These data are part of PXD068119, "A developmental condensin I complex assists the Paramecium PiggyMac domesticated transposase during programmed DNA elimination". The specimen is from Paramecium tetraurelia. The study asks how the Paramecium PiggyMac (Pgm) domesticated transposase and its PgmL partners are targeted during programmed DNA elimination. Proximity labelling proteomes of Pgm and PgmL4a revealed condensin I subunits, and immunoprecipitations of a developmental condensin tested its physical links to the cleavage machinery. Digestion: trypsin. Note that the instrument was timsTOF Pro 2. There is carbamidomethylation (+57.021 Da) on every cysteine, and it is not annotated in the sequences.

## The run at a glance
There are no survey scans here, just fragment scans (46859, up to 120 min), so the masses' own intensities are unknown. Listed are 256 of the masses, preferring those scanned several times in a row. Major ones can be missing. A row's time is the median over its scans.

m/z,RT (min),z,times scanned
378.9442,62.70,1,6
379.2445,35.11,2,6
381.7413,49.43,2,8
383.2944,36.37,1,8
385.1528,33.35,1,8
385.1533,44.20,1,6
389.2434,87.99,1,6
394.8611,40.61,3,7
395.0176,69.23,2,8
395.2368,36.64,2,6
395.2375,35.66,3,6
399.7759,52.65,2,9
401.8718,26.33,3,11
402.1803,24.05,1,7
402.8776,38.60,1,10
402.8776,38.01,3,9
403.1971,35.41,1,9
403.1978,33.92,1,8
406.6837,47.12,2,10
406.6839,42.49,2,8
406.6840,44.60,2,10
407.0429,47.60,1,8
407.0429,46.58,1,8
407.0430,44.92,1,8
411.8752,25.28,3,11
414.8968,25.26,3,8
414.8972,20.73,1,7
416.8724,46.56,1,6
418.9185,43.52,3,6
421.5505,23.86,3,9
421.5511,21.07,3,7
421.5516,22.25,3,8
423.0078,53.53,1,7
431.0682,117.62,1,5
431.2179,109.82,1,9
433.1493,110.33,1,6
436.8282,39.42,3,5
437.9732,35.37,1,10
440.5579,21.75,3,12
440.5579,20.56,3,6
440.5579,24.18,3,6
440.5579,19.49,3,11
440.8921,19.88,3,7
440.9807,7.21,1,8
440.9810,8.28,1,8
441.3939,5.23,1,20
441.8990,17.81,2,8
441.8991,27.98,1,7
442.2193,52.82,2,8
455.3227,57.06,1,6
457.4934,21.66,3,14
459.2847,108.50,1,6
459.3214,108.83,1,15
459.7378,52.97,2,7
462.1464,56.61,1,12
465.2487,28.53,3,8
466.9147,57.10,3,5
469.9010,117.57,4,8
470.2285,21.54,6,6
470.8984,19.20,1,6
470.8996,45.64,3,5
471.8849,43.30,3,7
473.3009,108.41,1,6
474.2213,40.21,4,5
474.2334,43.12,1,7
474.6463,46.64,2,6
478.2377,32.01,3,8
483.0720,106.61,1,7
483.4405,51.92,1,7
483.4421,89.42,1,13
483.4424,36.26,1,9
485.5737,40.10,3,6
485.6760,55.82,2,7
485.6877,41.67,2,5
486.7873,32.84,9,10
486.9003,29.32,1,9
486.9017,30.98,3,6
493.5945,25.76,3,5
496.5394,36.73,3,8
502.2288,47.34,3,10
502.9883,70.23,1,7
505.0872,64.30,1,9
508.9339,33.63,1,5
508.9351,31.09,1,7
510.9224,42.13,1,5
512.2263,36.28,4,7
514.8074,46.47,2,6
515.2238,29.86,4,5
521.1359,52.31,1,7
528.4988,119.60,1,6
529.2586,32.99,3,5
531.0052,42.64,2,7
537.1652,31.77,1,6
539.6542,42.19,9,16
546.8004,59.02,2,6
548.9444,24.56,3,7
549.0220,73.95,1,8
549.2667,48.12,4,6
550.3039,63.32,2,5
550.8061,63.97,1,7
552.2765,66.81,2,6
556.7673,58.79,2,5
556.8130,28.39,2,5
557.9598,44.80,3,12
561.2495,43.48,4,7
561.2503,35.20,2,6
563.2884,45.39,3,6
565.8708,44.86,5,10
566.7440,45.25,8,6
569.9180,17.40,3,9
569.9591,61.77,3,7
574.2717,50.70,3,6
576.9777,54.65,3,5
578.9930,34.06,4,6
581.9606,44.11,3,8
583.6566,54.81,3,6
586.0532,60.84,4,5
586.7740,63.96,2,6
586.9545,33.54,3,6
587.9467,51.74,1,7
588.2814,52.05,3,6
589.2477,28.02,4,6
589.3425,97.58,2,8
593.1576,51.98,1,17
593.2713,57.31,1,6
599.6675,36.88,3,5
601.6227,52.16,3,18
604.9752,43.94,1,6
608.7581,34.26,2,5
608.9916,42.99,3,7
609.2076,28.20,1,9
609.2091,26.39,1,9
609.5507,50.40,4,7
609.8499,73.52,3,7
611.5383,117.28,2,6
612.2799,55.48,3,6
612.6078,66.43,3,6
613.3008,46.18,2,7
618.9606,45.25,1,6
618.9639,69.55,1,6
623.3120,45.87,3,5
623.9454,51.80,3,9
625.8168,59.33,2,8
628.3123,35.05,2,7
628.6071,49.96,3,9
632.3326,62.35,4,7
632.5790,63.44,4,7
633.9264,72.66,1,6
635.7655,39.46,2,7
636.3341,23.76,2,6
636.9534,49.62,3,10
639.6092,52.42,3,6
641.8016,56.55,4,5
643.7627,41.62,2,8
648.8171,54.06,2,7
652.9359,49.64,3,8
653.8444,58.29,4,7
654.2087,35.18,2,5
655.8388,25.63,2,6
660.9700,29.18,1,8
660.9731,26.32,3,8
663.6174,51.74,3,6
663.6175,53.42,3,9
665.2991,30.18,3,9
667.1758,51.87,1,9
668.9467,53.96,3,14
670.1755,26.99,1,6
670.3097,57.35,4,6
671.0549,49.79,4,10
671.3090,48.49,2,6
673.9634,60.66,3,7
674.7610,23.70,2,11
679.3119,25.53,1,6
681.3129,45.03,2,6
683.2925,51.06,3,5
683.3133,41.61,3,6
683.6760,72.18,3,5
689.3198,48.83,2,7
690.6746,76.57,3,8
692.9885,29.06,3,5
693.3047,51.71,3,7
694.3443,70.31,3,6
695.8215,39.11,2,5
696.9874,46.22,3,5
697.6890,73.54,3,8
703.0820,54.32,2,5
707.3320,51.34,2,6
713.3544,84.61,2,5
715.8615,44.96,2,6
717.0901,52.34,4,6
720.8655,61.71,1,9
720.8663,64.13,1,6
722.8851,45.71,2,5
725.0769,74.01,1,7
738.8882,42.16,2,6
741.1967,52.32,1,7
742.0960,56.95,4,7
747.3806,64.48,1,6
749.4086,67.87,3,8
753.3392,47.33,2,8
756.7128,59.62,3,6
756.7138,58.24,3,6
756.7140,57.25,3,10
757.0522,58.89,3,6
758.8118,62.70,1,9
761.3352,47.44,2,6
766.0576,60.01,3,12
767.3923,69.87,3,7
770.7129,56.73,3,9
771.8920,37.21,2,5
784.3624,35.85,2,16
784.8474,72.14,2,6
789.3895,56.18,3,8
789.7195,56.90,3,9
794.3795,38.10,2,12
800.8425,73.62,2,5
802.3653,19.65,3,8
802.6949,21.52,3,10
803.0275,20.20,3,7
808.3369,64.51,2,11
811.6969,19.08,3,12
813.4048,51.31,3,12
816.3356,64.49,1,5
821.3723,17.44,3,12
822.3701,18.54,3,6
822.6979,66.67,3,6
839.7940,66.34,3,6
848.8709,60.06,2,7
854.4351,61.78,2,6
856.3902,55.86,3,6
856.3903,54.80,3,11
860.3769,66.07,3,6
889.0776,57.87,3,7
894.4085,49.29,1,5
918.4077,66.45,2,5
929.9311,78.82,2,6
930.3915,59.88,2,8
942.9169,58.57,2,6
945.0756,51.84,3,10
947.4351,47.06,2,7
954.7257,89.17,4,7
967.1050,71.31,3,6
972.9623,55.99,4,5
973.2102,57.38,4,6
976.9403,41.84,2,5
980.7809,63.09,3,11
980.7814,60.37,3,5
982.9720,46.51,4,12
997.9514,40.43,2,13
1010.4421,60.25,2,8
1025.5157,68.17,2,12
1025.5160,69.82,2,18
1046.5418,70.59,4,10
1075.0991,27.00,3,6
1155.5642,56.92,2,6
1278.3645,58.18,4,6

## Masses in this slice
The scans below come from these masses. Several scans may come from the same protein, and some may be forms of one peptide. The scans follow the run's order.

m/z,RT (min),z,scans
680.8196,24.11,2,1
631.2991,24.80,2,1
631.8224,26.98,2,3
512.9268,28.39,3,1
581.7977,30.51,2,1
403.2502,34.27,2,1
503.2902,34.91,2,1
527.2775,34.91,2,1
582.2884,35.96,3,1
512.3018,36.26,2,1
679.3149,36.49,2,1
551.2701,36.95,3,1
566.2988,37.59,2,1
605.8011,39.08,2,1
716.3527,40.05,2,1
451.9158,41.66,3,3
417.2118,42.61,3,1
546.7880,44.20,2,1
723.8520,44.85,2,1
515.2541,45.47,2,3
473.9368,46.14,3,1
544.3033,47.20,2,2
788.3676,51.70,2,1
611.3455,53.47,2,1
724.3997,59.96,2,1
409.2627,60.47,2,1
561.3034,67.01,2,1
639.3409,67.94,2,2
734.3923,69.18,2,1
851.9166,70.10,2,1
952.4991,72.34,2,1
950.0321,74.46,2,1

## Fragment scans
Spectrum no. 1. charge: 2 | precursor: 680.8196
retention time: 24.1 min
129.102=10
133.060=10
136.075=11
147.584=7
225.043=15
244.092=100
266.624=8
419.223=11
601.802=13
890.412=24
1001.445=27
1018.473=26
What each peak is:
- 419.223: y4
- 890.412: y8
- 1018.473: y9
- 244.092: b2
- 129.102: y1-H2O
- 1001.445: y9-NH3
Top hit: DQVQDLQDANSK
Confidence: 0.90
Runners-up: n/a
Source protein: Uncharacterized protein (GSPATT00002875001, A0DR07)

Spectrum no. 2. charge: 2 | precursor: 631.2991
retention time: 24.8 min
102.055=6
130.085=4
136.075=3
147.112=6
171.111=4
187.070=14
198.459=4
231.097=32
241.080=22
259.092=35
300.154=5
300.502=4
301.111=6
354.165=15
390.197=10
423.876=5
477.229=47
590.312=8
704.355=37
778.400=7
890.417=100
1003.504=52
What each peak is:
- 147.112: y1
- 390.197: y3
- 477.229: y4
- 590.312: y5
- 704.355: y6
- 890.417: y8
- 1003.504: y9
- 259.092: b2
- 130.085: y1-NH3
- 241.080: b2-H2O
- 354.165: b3-H2O
- 102.055: a1
- 231.097: a2
- 171.111: internal LG
- 187.070: internal GE
- 300.154: internal ELG
- 301.111: internal GEN
Top hit: EELGENISNEK
Confidence: 0.99
Runners-up: n/a
Source protein: Citrate synthase (GSPATT00003286001, A0DZ50)

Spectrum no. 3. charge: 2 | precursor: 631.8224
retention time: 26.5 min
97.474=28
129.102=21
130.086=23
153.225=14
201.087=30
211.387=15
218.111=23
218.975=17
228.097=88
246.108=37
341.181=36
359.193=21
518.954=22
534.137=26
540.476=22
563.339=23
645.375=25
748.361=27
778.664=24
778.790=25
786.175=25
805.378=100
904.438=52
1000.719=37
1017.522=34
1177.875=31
What each peak is: -
Top hit: no peptide assigned

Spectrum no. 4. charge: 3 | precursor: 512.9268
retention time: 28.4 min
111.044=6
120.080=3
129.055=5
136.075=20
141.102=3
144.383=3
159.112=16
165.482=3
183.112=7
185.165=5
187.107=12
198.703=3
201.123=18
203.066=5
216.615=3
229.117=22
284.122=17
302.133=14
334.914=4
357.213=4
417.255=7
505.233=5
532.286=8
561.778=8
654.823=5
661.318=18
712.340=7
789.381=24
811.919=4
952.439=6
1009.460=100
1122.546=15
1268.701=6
What each peak is:
- 417.255: y3
- 532.286: y4
- 661.318: y5
- 789.381: y6
- 952.439: y7
- 1009.460: y8
- 505.233: y8++
- 1122.546: y9
- 561.778: y9++
- 654.823: y11++
- 712.340: y12++
- 229.117: b2
- 201.123: a2
- 159.112: internal SV-CO
- 187.107: internal SV
- 203.066: internal DS
- 284.122: internal DSV-H2O
- 302.133: internal DSV
- 357.213: internal SVIG
- 136.075: immonium Y
Top hit: IDSVIGYQEDNRK
Confidence: 0.50
Runners-up: IDSVLGYQEDNRK 0.50
Leucine and isoleucine cannot be told apart here.
Source protein: Uncharacterized protein (GSPATT00024373001, A0E8M7)

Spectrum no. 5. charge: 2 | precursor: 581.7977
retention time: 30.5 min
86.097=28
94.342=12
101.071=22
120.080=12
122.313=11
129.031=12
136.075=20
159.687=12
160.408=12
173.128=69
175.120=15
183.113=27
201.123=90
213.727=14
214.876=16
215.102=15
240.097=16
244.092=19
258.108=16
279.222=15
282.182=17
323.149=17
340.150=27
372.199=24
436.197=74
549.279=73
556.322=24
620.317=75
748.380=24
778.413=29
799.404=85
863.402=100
What each peak is:
- 175.120: y1
- 436.197: y4
- 549.279: y5
- 620.317: y6
- 748.380: y7
- 863.402: y8
- 201.123: b2
- 372.199: y4-CH4SO
- 556.322: y6-CH4SO
- 799.404: y8-CH4SO
- 183.113: b2-H2O
- 282.182: b3-H2O
- 173.128: a2
- 215.102: internal VD
- 244.092: internal DQ
- 86.097: immonium L/I
- 101.071: immonium Q
Top hit: VTVDQAIGGM[Oxidation]R
Confidence: 0.99
Runners-up: n/a
Source protein: Citrate synthase (GSPATT00003286001, A0DZ50)

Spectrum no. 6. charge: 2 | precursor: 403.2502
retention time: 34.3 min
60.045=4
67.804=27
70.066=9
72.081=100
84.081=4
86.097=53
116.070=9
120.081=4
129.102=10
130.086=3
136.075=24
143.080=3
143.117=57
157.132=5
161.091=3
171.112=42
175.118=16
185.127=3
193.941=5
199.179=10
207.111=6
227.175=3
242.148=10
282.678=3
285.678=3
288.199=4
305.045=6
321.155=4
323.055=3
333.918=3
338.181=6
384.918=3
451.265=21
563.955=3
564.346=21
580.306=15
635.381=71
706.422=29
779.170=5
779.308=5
What each peak is:
- 175.118: y1
- 338.181: y2
- 451.265: y3
- 564.346: y4
- 282.678: y4++
- 635.381: y5
- 706.422: y6
- 171.112: b2
- 242.148: b3
- 321.155: y2-NH3
- 143.117: a2
- 143.080: internal AA
- 157.132: internal AL-CO
- 185.127: internal AL
- 199.179: internal LI-CO
- 227.175: internal LI
- 72.081: immonium V
- 86.097: immonium L/I
- 136.075: immonium Y
Top hit: VAALIYR
Confidence: 0.99
Runners-up: n/a
Source protein: Citrate synthase (GSPATT00003286001, A0DZ50)

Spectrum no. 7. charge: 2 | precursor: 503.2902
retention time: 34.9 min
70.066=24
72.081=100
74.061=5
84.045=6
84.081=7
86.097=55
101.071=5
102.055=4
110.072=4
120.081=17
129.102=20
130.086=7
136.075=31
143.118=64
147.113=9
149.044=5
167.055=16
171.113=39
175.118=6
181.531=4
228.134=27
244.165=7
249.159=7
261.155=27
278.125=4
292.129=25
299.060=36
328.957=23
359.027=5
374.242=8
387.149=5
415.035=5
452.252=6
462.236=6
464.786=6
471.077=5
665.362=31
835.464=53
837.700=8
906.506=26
What each peak is:
- 147.113: y1
- 261.155: y2
- 374.242: y3
- 665.362: y5
- 835.464: y7
- 906.506: y8
- 171.113: b2
- 228.134: b3
- 129.102: y1-H2O
- 130.086: y1-NH3
- 143.118: a2
- 292.129: internal YQ
- 462.236: internal GLYQ
- 72.081: immonium V
- 84.045: immonium Q-NH3
- 84.081: immonium K-NH3
- 86.097: immonium L/I
- 101.071: immonium Q
- 136.075: immonium Y
Top hit: VAGLYQINK
Confidence: 0.99
Runners-up: n/a
Source protein: DNA/RNA-binding protein Alba-like domain-containing protein (GSPATT00022533001, A0E244)

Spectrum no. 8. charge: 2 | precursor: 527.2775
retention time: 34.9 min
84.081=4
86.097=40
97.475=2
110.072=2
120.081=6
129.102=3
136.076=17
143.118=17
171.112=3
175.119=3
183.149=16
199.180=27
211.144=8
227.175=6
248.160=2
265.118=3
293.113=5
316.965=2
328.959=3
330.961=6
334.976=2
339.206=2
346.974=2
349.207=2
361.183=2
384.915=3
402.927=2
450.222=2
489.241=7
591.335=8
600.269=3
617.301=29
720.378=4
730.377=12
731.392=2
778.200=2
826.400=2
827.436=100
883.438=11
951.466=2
What each peak is:
- 248.160: y2
- 349.207: y3
- 591.335: y5
- 720.378: y6
- 883.438: y7
- 171.112: b2
- 129.102: y1-H2O
- 143.118: a2
- 84.081: immonium K-NH3
- 86.097: immonium L/I
- 136.076: immonium Y
Top hit: GIYEIETTK
Confidence: 0.99
Runners-up: n/a
Source protein: Probable imidazolonepropionase (GSPATT00024191001, A0E846)

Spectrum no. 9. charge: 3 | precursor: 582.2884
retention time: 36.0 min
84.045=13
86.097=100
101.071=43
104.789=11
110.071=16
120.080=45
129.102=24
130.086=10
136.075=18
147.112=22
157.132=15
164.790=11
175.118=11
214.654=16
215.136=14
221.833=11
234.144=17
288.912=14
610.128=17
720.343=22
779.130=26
What each peak is: -
Top hit: no confident match

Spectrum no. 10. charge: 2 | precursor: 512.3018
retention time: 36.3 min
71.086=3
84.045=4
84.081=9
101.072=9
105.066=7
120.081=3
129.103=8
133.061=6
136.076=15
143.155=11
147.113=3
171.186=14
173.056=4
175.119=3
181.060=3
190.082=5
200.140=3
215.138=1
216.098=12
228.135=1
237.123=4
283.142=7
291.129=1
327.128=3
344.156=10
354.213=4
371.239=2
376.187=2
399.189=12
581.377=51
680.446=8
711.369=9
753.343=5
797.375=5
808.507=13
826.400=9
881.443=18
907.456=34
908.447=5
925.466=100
What each peak is:
- 175.119: y1
- 371.239: y3
- 581.377: y5
- 680.446: y6
- 808.507: y7
- 216.098: b2
- 344.156: b3
- 354.213: y3-NH3
- 327.128: b3-NH3
- 84.045: immonium Q-NH3
- 101.072: immonium Q
Top hit: SQQVPLPVR
Confidence: 0.99
Runners-up: n/a
Source protein: Uncharacterized protein (GSPATT00035142001, A0C4E5)

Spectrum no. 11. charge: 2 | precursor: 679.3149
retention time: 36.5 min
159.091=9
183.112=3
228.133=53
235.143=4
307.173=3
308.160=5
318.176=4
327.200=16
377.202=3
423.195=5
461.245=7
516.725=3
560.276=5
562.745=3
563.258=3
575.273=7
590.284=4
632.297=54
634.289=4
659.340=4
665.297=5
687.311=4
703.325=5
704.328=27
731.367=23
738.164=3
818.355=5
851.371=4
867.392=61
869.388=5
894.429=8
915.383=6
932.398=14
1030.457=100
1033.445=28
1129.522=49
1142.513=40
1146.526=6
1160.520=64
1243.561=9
What each peak is:
- 377.202: y3
- 703.325: y5
- 932.398: y7
- 1033.445: y8
- 1146.526: y9
- 1243.561: y10
- 818.355: b7
- 915.383: y7-NH3
- 307.173: b3-H2O
- 308.160: b3-NH3
Top hit: NPLTNDYYTEK
Confidence: 0.99
Runners-up: n/a
Source protein: EF-hand domain-containing protein (GSPATT00033684001, A0BZ64)
Likely co-fragmented peptide: INVYYNEATGGR (2+), giving b2 228.133, b3 327.200, y5 461.245, y6 590.284, y7 704.328, y8 867.392, y9 1030.457, y10 1129.522

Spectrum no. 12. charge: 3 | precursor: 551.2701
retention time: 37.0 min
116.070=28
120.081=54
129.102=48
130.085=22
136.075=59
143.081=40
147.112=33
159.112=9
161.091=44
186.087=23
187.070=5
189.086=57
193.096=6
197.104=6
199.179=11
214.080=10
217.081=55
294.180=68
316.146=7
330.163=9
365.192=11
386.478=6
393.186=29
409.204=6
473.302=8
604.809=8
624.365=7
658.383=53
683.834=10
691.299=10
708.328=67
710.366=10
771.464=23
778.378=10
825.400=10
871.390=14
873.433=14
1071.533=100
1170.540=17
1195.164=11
What each peak is:
- 147.112: y1
- 294.180: y2
- 409.204: y3
- 710.366: y6
- 873.433: y7
- 1071.533: y9
- 683.834: y12++
- 189.086: b2
- 129.102: y1-H2O
- 130.085: y1-NH3
- 161.091: a2
- 316.146: internal SLD
- 393.186: internal PASH
- 120.081: immonium F
- 136.075: immonium Y
Top hit: STPASHPTYTSLDFK
Confidence: 0.99
Runners-up: n/a
Source protein: Uncharacterized protein (GSPATT00016601001, A0DFH1)

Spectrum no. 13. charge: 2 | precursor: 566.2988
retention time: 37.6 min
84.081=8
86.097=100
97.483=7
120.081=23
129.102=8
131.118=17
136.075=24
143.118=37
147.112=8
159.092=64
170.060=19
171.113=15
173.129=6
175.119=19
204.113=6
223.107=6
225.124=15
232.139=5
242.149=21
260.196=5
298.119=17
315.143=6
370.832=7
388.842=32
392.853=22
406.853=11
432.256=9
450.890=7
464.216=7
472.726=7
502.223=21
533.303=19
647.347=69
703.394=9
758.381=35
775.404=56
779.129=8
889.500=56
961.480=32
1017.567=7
What each peak is:
- 175.119: y1
- 232.139: y2
- 432.256: y4
- 533.303: y5
- 647.347: y6
- 775.404: y7
- 961.480: y8
- 171.113: b2
- 758.381: y7-NH3
- 143.118: a2
- 315.143: internal WQ
- 86.097: immonium L/I
- 159.092: immonium W
Top hit: AVWQNTSLGR
Confidence: 0.50
Runners-up: AVWQNTSIGR 0.50
Leucine and isoleucine cannot be told apart here.
Source protein: Uncharacterized protein (GSPATT00035142001, A0C4E5)

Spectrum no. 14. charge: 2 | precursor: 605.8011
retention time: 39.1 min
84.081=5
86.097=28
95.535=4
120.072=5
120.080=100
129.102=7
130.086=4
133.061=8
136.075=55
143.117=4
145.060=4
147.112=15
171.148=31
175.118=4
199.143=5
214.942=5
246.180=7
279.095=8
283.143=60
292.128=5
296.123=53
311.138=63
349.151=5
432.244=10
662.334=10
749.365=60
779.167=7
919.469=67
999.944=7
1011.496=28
What each peak is:
- 147.112: y1
- 246.180: y2
- 432.244: y4
- 662.334: y6
- 749.365: y7
- 919.469: y9
- 145.060: b2
- 292.128: b3
- 349.151: b4
- 129.102: y1-H2O
- 130.086: y1-NH3
- 84.081: immonium K-NH3
- 86.097: immonium L/I
- 120.080: immonium F
Top hit: SGFGLSTEGEVK
Confidence: 0.99
Runners-up: n/a
Source protein: Probable imidazolonepropionase (GSPATT00024191001, A0E846)

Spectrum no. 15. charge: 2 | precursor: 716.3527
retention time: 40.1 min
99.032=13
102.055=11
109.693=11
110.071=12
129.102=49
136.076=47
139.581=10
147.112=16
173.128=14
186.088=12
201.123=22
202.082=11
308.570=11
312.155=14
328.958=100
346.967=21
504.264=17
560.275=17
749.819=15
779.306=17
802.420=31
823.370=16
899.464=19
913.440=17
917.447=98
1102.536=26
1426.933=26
What each peak is:
- 147.112: y1
- 504.264: y4
- 802.420: y7
- 917.447: y8
- 1102.536: y10
- 201.123: b2
- 129.102: y1-H2O
- 312.155: b3-H2O
- 173.128: a2
- 102.055: immonium E
Top hit: LSENADANLDEIK
Confidence: 0.99
Runners-up: n/a
Source protein: Uncharacterized protein (GSPATT00016601001, A0DFH1)

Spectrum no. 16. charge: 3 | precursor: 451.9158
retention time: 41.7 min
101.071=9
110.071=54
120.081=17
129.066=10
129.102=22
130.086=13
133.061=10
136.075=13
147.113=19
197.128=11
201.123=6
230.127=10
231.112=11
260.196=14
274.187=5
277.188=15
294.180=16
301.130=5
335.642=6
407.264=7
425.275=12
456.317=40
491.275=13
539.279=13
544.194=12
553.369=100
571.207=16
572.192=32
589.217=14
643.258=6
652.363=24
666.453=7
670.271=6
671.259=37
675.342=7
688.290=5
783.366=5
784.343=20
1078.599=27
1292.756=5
What each peak is:
- 147.113: y1
- 260.196: y2
- 456.317: y4
- 553.369: y5
- 277.188: y5++
- 666.453: y6
- 589.217: b4
- 688.290: b5
- 129.102: y1-H2O
- 130.086: y1-NH3
- 571.207: b4-H2O
- 572.192: b4-NH3
- 670.271: b5-H2O
- 671.259: b5-NH3
- 335.642: b5-H2O++
- 783.366: b6-H2O
- 784.343: b6-NH3
- 101.071: a1
- 197.128: internal PV
- 294.180: internal PPV
- 301.130: internal YH
- 407.264: internal VIPP
- 110.071: immonium H
- 136.075: immonium Y
Top hit: QCYHVIPPVLK
Confidence: 0.99
Runners-up: n/a
Source protein: Citrate synthase (GSPATT00003286001, A0DZ50)

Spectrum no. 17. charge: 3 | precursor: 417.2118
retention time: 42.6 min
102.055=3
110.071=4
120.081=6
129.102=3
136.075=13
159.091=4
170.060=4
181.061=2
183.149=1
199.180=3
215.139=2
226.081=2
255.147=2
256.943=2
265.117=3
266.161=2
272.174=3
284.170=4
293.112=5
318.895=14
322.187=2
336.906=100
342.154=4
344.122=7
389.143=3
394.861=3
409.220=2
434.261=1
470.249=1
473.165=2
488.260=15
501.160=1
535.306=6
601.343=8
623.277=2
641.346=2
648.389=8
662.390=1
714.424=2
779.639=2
What each peak is:
- 284.170: y2
- 488.260: y4
- 601.343: y5
- 714.424: y6
- 129.102: y1-H2O
- 266.161: y2-H2O
- 470.249: y4-H2O
- 226.081: b2-H2O
- 389.143: b3-H2O
- 102.055: a1
- 342.154: internal GFH
- 110.071: immonium H
- 120.081: immonium F
- 136.075: immonium Y
Top hit: ENYELIGFHK
Confidence: 0.90
Runners-up: n/a
Source protein: 40S ribosomal protein S29, putative (GSPATT00000294001, Q6BFZ7)

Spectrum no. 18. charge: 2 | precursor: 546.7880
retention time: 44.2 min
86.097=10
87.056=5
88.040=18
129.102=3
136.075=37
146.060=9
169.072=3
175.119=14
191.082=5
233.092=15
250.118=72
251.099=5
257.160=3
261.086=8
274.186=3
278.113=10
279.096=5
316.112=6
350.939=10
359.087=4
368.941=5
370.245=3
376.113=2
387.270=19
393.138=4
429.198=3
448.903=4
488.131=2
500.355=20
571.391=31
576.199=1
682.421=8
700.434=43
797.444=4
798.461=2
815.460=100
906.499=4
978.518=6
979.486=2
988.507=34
What each peak is:
- 175.119: y1
- 274.186: y2
- 387.270: y3
- 500.355: y4
- 571.391: y5
- 700.434: y6
- 815.460: y7
- 978.518: y8
- 278.113: b2
- 393.138: b3
- 257.160: y2-NH3
- 370.245: y3-NH3
- 682.421: y6-H2O
- 797.444: y7-H2O
- 261.086: b2-NH3
- 376.113: b3-NH3
- 87.056: a1
- 250.118: a2
- 279.096: internal YD
- 316.112: internal DEA
- 429.198: internal DEAI
- 86.097: immonium L/I
- 88.040: immonium D
- 136.075: immonium Y
Top hit: NYDEAILVR
Confidence: 0.99
Runners-up: n/a
Source protein: Uncharacterized protein (GSPATT00024373001, A0E8M7)

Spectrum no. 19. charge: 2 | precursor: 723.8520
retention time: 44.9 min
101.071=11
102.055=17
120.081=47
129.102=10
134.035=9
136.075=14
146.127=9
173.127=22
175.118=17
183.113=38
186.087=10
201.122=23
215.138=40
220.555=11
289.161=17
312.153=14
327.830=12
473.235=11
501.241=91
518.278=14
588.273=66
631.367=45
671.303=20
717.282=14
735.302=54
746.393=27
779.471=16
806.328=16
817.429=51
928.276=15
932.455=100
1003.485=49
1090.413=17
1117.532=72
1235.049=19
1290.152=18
What each peak is:
- 518.278: y4
- 631.367: y5
- 746.393: y6
- 817.429: y7
- 932.455: y8
- 1003.485: y9
- 1117.532: y10
- 201.122: b2
- 129.102: y1-H2O
- 183.113: b2-H2O
- 312.153: b3-H2O
- 173.127: a2
- 186.087: internal NA
- 102.055: immonium E
Top hit: LSENADADLEEIK
Confidence: 0.99
Runners-up: n/a
Source protein: a variant or close relative of Uncharacterized protein (GSPATT00016601001, A0DFH1)

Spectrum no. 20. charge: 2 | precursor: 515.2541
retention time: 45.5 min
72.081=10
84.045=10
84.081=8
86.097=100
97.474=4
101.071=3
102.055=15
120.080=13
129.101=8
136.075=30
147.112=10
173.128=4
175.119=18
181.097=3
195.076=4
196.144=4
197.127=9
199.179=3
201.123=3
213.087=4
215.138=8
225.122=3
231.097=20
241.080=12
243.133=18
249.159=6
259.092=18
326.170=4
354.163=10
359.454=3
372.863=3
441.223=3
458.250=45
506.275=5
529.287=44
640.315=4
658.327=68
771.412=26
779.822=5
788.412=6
What each peak is:
- 175.119: y1
- 458.250: y3
- 529.287: y4
- 658.327: y5
- 771.412: y6
- 259.092: b2
- 441.223: y3-NH3
- 640.315: y5-H2O
- 241.080: b2-H2O
- 354.163: b3-H2O
- 102.055: a1
- 231.097: a2
- 215.138: internal EI-CO
- 225.122: internal EI-H2O
- 243.133: internal EI
- 84.045: immonium E-H2O
- 86.097: immonium L/I
Top hit: EEIEAPWR
Confidence: 0.99
Runners-up: n/a
Source protein: Uncharacterized protein (GSPATT00002875001, A0DR07)

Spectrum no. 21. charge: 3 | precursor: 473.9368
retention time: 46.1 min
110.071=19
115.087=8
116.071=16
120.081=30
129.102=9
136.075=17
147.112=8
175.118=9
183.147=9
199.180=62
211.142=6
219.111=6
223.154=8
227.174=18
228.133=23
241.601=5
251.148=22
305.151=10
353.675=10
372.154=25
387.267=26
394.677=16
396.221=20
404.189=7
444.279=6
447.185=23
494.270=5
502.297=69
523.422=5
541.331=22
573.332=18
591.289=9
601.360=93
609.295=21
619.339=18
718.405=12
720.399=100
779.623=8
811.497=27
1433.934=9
What each peak is:
- 175.118: y1
- 387.267: y3
- 502.297: y4
- 601.360: y5
- 811.497: y7
- 251.148: b2
- 494.270: b4
- 609.295: b5
- 305.151: b5++
- 353.675: b6++
- 591.289: b5-H2O
- 223.154: a2
- 110.071: immonium H
Top hit: HIKDDPLVDLVR
Confidence: 0.99
Runners-up: n/a
Source protein: Citrate synthase (GSPATT00003286001, A0DZ50)

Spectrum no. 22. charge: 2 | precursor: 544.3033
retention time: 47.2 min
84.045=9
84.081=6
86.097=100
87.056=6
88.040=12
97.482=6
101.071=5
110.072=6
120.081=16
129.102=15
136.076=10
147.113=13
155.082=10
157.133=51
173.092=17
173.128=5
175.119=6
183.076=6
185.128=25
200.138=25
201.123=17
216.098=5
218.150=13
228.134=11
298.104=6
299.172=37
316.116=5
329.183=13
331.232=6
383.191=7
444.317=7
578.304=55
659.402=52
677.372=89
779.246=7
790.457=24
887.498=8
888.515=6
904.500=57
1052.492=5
What each peak is:
- 147.113: y1
- 218.150: y2
- 331.232: y3
- 444.317: y4
- 659.402: y6
- 316.116: b3
- 129.102: y1-H2O
- 200.138: y2-H2O
- 201.123: y2-NH3
- 183.076: b2-H2O
- 298.104: b3-H2O
- 173.092: a2
- 329.183: internal ISQ
- 84.045: immonium E-H2O
- 84.081: immonium K-NH3
- 86.097: immonium L/I
- 88.040: immonium D
- 101.071: immonium Q
Top hit: EADISQIIAK
Confidence: 0.99
Runners-up: n/a
Source protein: EF-hand domain-containing protein (GSPATT00033684001, A0BZ64)
Likely co-fragmented peptide: AINIVFQQR (2+), giving y1 175.119, b2 185.128, b3 299.172, y4 578.304, y5 677.372, y6 790.457, y7 904.500

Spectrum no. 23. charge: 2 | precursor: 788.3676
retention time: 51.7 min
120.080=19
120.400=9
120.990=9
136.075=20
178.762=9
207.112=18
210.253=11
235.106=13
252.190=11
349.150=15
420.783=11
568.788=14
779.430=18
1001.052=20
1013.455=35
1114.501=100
What each peak is:
- 1013.455: y9
- 1114.501: y10
- 235.106: b2
- 349.150: b3
- 207.112: a2
- 120.080: immonium F
- 136.075: immonium Y
Top hit: SFNLTDSSSGYIER
Confidence: 0.90
Runners-up: n/a
Source protein: SURF1-like protein (GSPATT00004185001, A0EDE9)

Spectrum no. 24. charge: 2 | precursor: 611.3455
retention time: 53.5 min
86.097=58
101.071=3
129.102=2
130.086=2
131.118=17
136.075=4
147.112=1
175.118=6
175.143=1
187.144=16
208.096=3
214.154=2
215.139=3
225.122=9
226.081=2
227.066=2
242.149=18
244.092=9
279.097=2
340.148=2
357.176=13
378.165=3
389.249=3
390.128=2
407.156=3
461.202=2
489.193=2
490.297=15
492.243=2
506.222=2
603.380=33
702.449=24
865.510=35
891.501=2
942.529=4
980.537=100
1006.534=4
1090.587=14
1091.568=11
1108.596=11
What each peak is:
- 175.118: y1
- 389.249: y3
- 490.297: y4
- 603.380: y5
- 702.449: y6
- 865.510: y7
- 980.537: y8
- 1108.596: y9
- 242.149: b2
- 357.176: b3
- 1090.587: y9-H2O
- 1091.568: y9-NH3
- 225.122: b2-NH3
- 340.148: b3-NH3
- 214.154: a2
- 187.144: internal LT-CO
- 215.139: internal LT
- 244.092: internal QD
- 279.097: internal DY
- 378.165: internal DYV
- 407.156: internal QDY
- 506.222: internal QDYV
- 86.097: immonium L/I
- 101.071: immonium Q
- 136.075: immonium Y
Top hit: IQDYVLTTIR
Confidence: 0.99
Runners-up: n/a
Source protein: Citrate synthase (GSPATT00003286001, A0DZ50)

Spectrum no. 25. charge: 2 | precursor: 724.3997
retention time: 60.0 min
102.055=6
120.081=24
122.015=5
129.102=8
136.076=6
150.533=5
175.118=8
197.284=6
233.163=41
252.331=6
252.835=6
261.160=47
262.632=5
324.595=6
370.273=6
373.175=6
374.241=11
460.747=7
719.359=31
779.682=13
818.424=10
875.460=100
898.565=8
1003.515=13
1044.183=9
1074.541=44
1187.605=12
What each peak is:
- 175.118: y1
- 719.359: y6
- 818.424: y7
- 875.460: y8
- 1003.515: y9
- 1074.541: y10
- 261.160: b2
- 374.241: b3
- 373.175: y3-NH3
- 233.163: a2
- 102.055: immonium E
- 120.081: immonium F
Top hit: FLIAQGVSELNTR
Confidence: 0.99
Runners-up: n/a
Source protein: Dipeptidyl peptidase 3 (GSPATT00021484001, A0DXU3)

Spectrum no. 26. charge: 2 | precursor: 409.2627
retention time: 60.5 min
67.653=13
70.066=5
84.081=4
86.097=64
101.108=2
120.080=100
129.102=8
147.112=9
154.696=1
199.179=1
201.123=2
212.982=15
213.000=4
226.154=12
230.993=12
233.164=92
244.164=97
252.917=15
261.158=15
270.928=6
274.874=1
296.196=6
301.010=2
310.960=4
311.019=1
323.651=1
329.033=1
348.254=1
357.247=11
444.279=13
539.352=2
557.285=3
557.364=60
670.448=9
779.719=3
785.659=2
What each peak is:
- 147.112: y1
- 244.164: y2
- 357.247: y3
- 444.279: y4
- 557.364: y5
- 670.448: y6
- 261.158: b2
- 129.102: y1-H2O
- 226.154: y2-H2O
- 539.352: y5-H2O
- 233.164: a2
- 201.123: internal LS
- 70.066: immonium P
- 84.081: immonium K-NH3
- 86.097: immonium L/I
- 101.108: immonium K
- 120.080: immonium F
Top hit: FILSLPK
Confidence: 0.98
Runners-up: n/a
Source protein: Citrate synthase (GSPATT00003286001, A0DZ50)

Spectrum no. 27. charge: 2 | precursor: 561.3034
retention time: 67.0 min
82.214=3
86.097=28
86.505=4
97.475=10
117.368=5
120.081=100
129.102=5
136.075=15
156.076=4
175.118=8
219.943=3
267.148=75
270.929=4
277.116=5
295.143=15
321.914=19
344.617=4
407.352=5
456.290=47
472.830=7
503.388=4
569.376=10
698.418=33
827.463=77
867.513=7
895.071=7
What each peak is:
- 175.118: y1
- 456.290: y4
- 569.376: y5
- 698.418: y6
- 827.463: y7
- 295.143: b2
- 267.148: a2
- 277.116: internal FE
- 86.097: immonium L/I
- 120.081: immonium F
Top hit: FFEELPALR
Confidence: 0.99
Runners-up: n/a
Source protein: Uncharacterized protein (GSPATT00016601001, A0DFH1)

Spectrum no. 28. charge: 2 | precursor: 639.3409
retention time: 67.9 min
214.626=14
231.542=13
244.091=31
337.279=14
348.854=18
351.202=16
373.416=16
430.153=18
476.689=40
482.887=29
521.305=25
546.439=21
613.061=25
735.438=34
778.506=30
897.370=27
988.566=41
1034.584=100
What each peak is:
- 351.202: y3
- 521.305: y5
- 735.438: y7
- 1034.584: y10
- 244.091: b2
- 430.153: b4
Top hit: NEGEITLGLFGK
Confidence: 0.90
Runners-up: n/a
Source protein: Peptidyl-prolyl cis-trans isomerase (GSPATT00016578001, A0DFE8)

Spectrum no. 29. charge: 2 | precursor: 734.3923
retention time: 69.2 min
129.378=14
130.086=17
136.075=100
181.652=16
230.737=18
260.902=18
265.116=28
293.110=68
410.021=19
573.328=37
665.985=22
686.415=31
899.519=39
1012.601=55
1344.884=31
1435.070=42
What each peak is:
- 573.328: y5
- 686.415: y6
- 899.519: y8
- 1012.601: y9
- 293.110: b2
- 130.086: y1-NH3
- 265.116: a2
- 136.075: immonium Y
Top hit: EYYLNVLGIQQK
Confidence: 0.85
Runners-up: n/a
Source protein: EF-hand domain-containing protein (GSPATT00033684001, A0BZ64)

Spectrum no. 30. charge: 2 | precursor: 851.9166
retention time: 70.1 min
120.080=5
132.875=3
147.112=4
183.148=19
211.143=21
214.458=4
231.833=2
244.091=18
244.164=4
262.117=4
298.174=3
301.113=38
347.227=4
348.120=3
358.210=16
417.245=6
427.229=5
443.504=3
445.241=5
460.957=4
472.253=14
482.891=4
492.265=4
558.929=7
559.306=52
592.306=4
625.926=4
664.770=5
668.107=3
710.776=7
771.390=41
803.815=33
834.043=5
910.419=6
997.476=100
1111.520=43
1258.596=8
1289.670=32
What each peak is:
- 147.112: y1
- 347.227: y3
- 559.306: y5
- 771.390: y7
- 997.476: y9
- 1111.520: y10
- 1258.596: y11
- 445.241: b4
- 592.306: b5
- 427.229: b4-H2O
- 417.245: a4
- 183.148: internal PL-CO
- 211.143: internal PL
- 262.117: internal FN
- 298.174: internal SPL
- 358.210: internal PLF
- 472.253: internal PLFN
- 120.080: immonium F
Top hit: FSPLFNPEPDPDSLK
Confidence: 0.99
Runners-up: n/a
Source protein: NOWA1 protein (nowa1, Q5DUI5)

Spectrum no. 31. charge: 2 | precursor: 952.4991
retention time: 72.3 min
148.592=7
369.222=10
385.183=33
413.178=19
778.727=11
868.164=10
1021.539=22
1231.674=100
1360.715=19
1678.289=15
What each peak is:
- 369.222: y3
- 1021.539: y9
- 1231.674: y11
- 1360.715: y12
- 413.178: b4-H2O
Top hit: EPGFLEPLPADQIQPPR
Confidence: 0.90
Runners-up: n/a
Source protein: DNA/RNA-binding protein Alba-like domain-containing protein (GSPATT00022533001, A0E244)

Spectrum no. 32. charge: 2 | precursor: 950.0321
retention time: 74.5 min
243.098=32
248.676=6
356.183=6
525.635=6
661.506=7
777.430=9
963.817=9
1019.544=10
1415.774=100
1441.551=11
What each peak is:
- 777.430: y7
- 1019.544: y9
- 1415.774: y13
- 243.098: b2
- 356.183: b3
Top hit: [Acetyl]-AELKPVTVLEPGYAITR
Confidence: 0.90
Runners-up: n/a
Source protein: Protein kinase domain-containing protein (GSPATT00013825001, A0D5S8)

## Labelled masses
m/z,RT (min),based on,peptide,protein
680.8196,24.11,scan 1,DQVQDLQDANSK,Uncharacterized protein (A0DR07)
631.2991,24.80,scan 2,EELGENISNEK,Citrate synthase (A0DZ50)
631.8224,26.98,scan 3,not assigned,-
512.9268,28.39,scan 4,IDSVIGYQEDNRK (I or L uncertain),Uncharacterized protein (A0E8M7)
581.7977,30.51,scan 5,VTVDQAIGGM[Oxidation]R,Citrate synthase (A0DZ50)
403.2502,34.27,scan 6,VAALIYR,Citrate synthase (A0DZ50)
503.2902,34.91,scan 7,VAGLYQINK,DNA/RNA-binding protein Alba-like domain-containing protein (A0E244)
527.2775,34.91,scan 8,GIYEIETTK,Probable imidazolonepropionase (A0E846)
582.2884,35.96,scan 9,not assigned,-
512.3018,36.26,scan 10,SQQVPLPVR,Uncharacterized protein (A0C4E5)
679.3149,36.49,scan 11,NPLTNDYYTEK,EF-hand domain-containing protein (A0BZ64)
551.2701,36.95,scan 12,STPASHPTYTSLDFK,Uncharacterized protein (A0DFH1)
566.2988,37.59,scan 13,AVWQNTSLGR (I or L uncertain),Uncharacterized protein (A0C4E5)
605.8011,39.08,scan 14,SGFGLSTEGEVK,Probable imidazolonepropionase (A0E846)
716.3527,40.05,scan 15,LSENADANLDEIK,Uncharacterized protein (A0DFH1)
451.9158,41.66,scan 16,QCYHVIPPVLK,Citrate synthase (A0DZ50)
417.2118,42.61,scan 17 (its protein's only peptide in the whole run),ENYELIGFHK,"40S ribosomal protein S29, putative (Q6BFZ7) (rests on one peptide)"
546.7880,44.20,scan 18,NYDEAILVR,Uncharacterized protein (A0E8M7)
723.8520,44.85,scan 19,LSENADADLEEIK,a variant or close relative of Uncharacterized protein (A0DFH1)
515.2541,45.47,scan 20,EEIEAPWR,Uncharacterized protein (A0DR07)
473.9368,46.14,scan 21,HIKDDPLVDLVR,Citrate synthase (A0DZ50)
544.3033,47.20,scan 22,EADISQIIAK,EF-hand domain-containing protein (A0BZ64)
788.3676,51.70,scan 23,SFNLTDSSSGYIER,SURF1-like protein (A0EDE9)
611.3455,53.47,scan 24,IQDYVLTTIR,Citrate synthase (A0DZ50)
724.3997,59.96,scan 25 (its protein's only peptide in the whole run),FLIAQGVSELNTR,Dipeptidyl peptidase 3 (A0DXU3) (rests on one peptide)
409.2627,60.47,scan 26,FILSLPK,Citrate synthase (A0DZ50)
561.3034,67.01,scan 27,FFEELPALR,Uncharacterized protein (A0DFH1)
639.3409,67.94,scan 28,NEGEITLGLFGK,Peptidyl-prolyl cis-trans isomerase (A0DFE8)
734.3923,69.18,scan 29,EYYLNVLGIQQK,EF-hand domain-containing protein (A0BZ64)
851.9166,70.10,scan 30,FSPLFNPEPDPDSLK,nowa1
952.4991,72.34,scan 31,EPGFLEPLPADQIQPPR,DNA/RNA-binding protein Alba-like domain-containing protein (A0E244)
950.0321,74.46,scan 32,[Acetyl]-AELKPVTVLEPGYAITR,Protein kinase domain-containing protein (A0D5S8)

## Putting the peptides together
- Scans 1 and 20: 2 peptides of Uncharacterized protein (GSPATT00002875001, A0DR07). These scans cover residues 100-107 and 232-243 of its 449 residues.
- Scans 2, 5, 6, 16, 21, 24 and 26: 7 peptides of Citrate synthase (GSPATT00003286001, A0DZ50). These scans cover residues 54-64, 145-151, 204-210, 308-328 and 358-380 of its 459 residues.
- Scans 4 and 18: 2 peptides of Uncharacterized protein (GSPATT00024373001, A0E8M7). These scans cover residues 125-146 of its 357 residues.
- Scans 7 and 31: 2 peptides of DNA/RNA-binding protein Alba-like domain-containing protein (GSPATT00022533001, A0E244). These scans cover residues 79-87 and 131-147 of its 325 residues.
- Scans 8 and 14: 2 peptides of Probable imidazolonepropionase (GSPATT00024191001, A0E846). These scans cover residues 143-154 and 222-230 of its 411 residues.
- Scans 10 and 13: 2 peptides of Uncharacterized protein (GSPATT00035142001, A0C4E5). These scans cover residues 99-107 and 135-144 of its 358 residues.
- Scans 11, 22 and 29: 3 peptides of EF-hand domain-containing protein (GSPATT00033684001, A0BZ64). These scans cover residues 360-371, 480-490 and 527-536 of its 616 residues.
- Scans 12, 15, 19 and 27: 4 peptides of Uncharacterized protein (GSPATT00016601001, A0DFH1) or of its close relatives.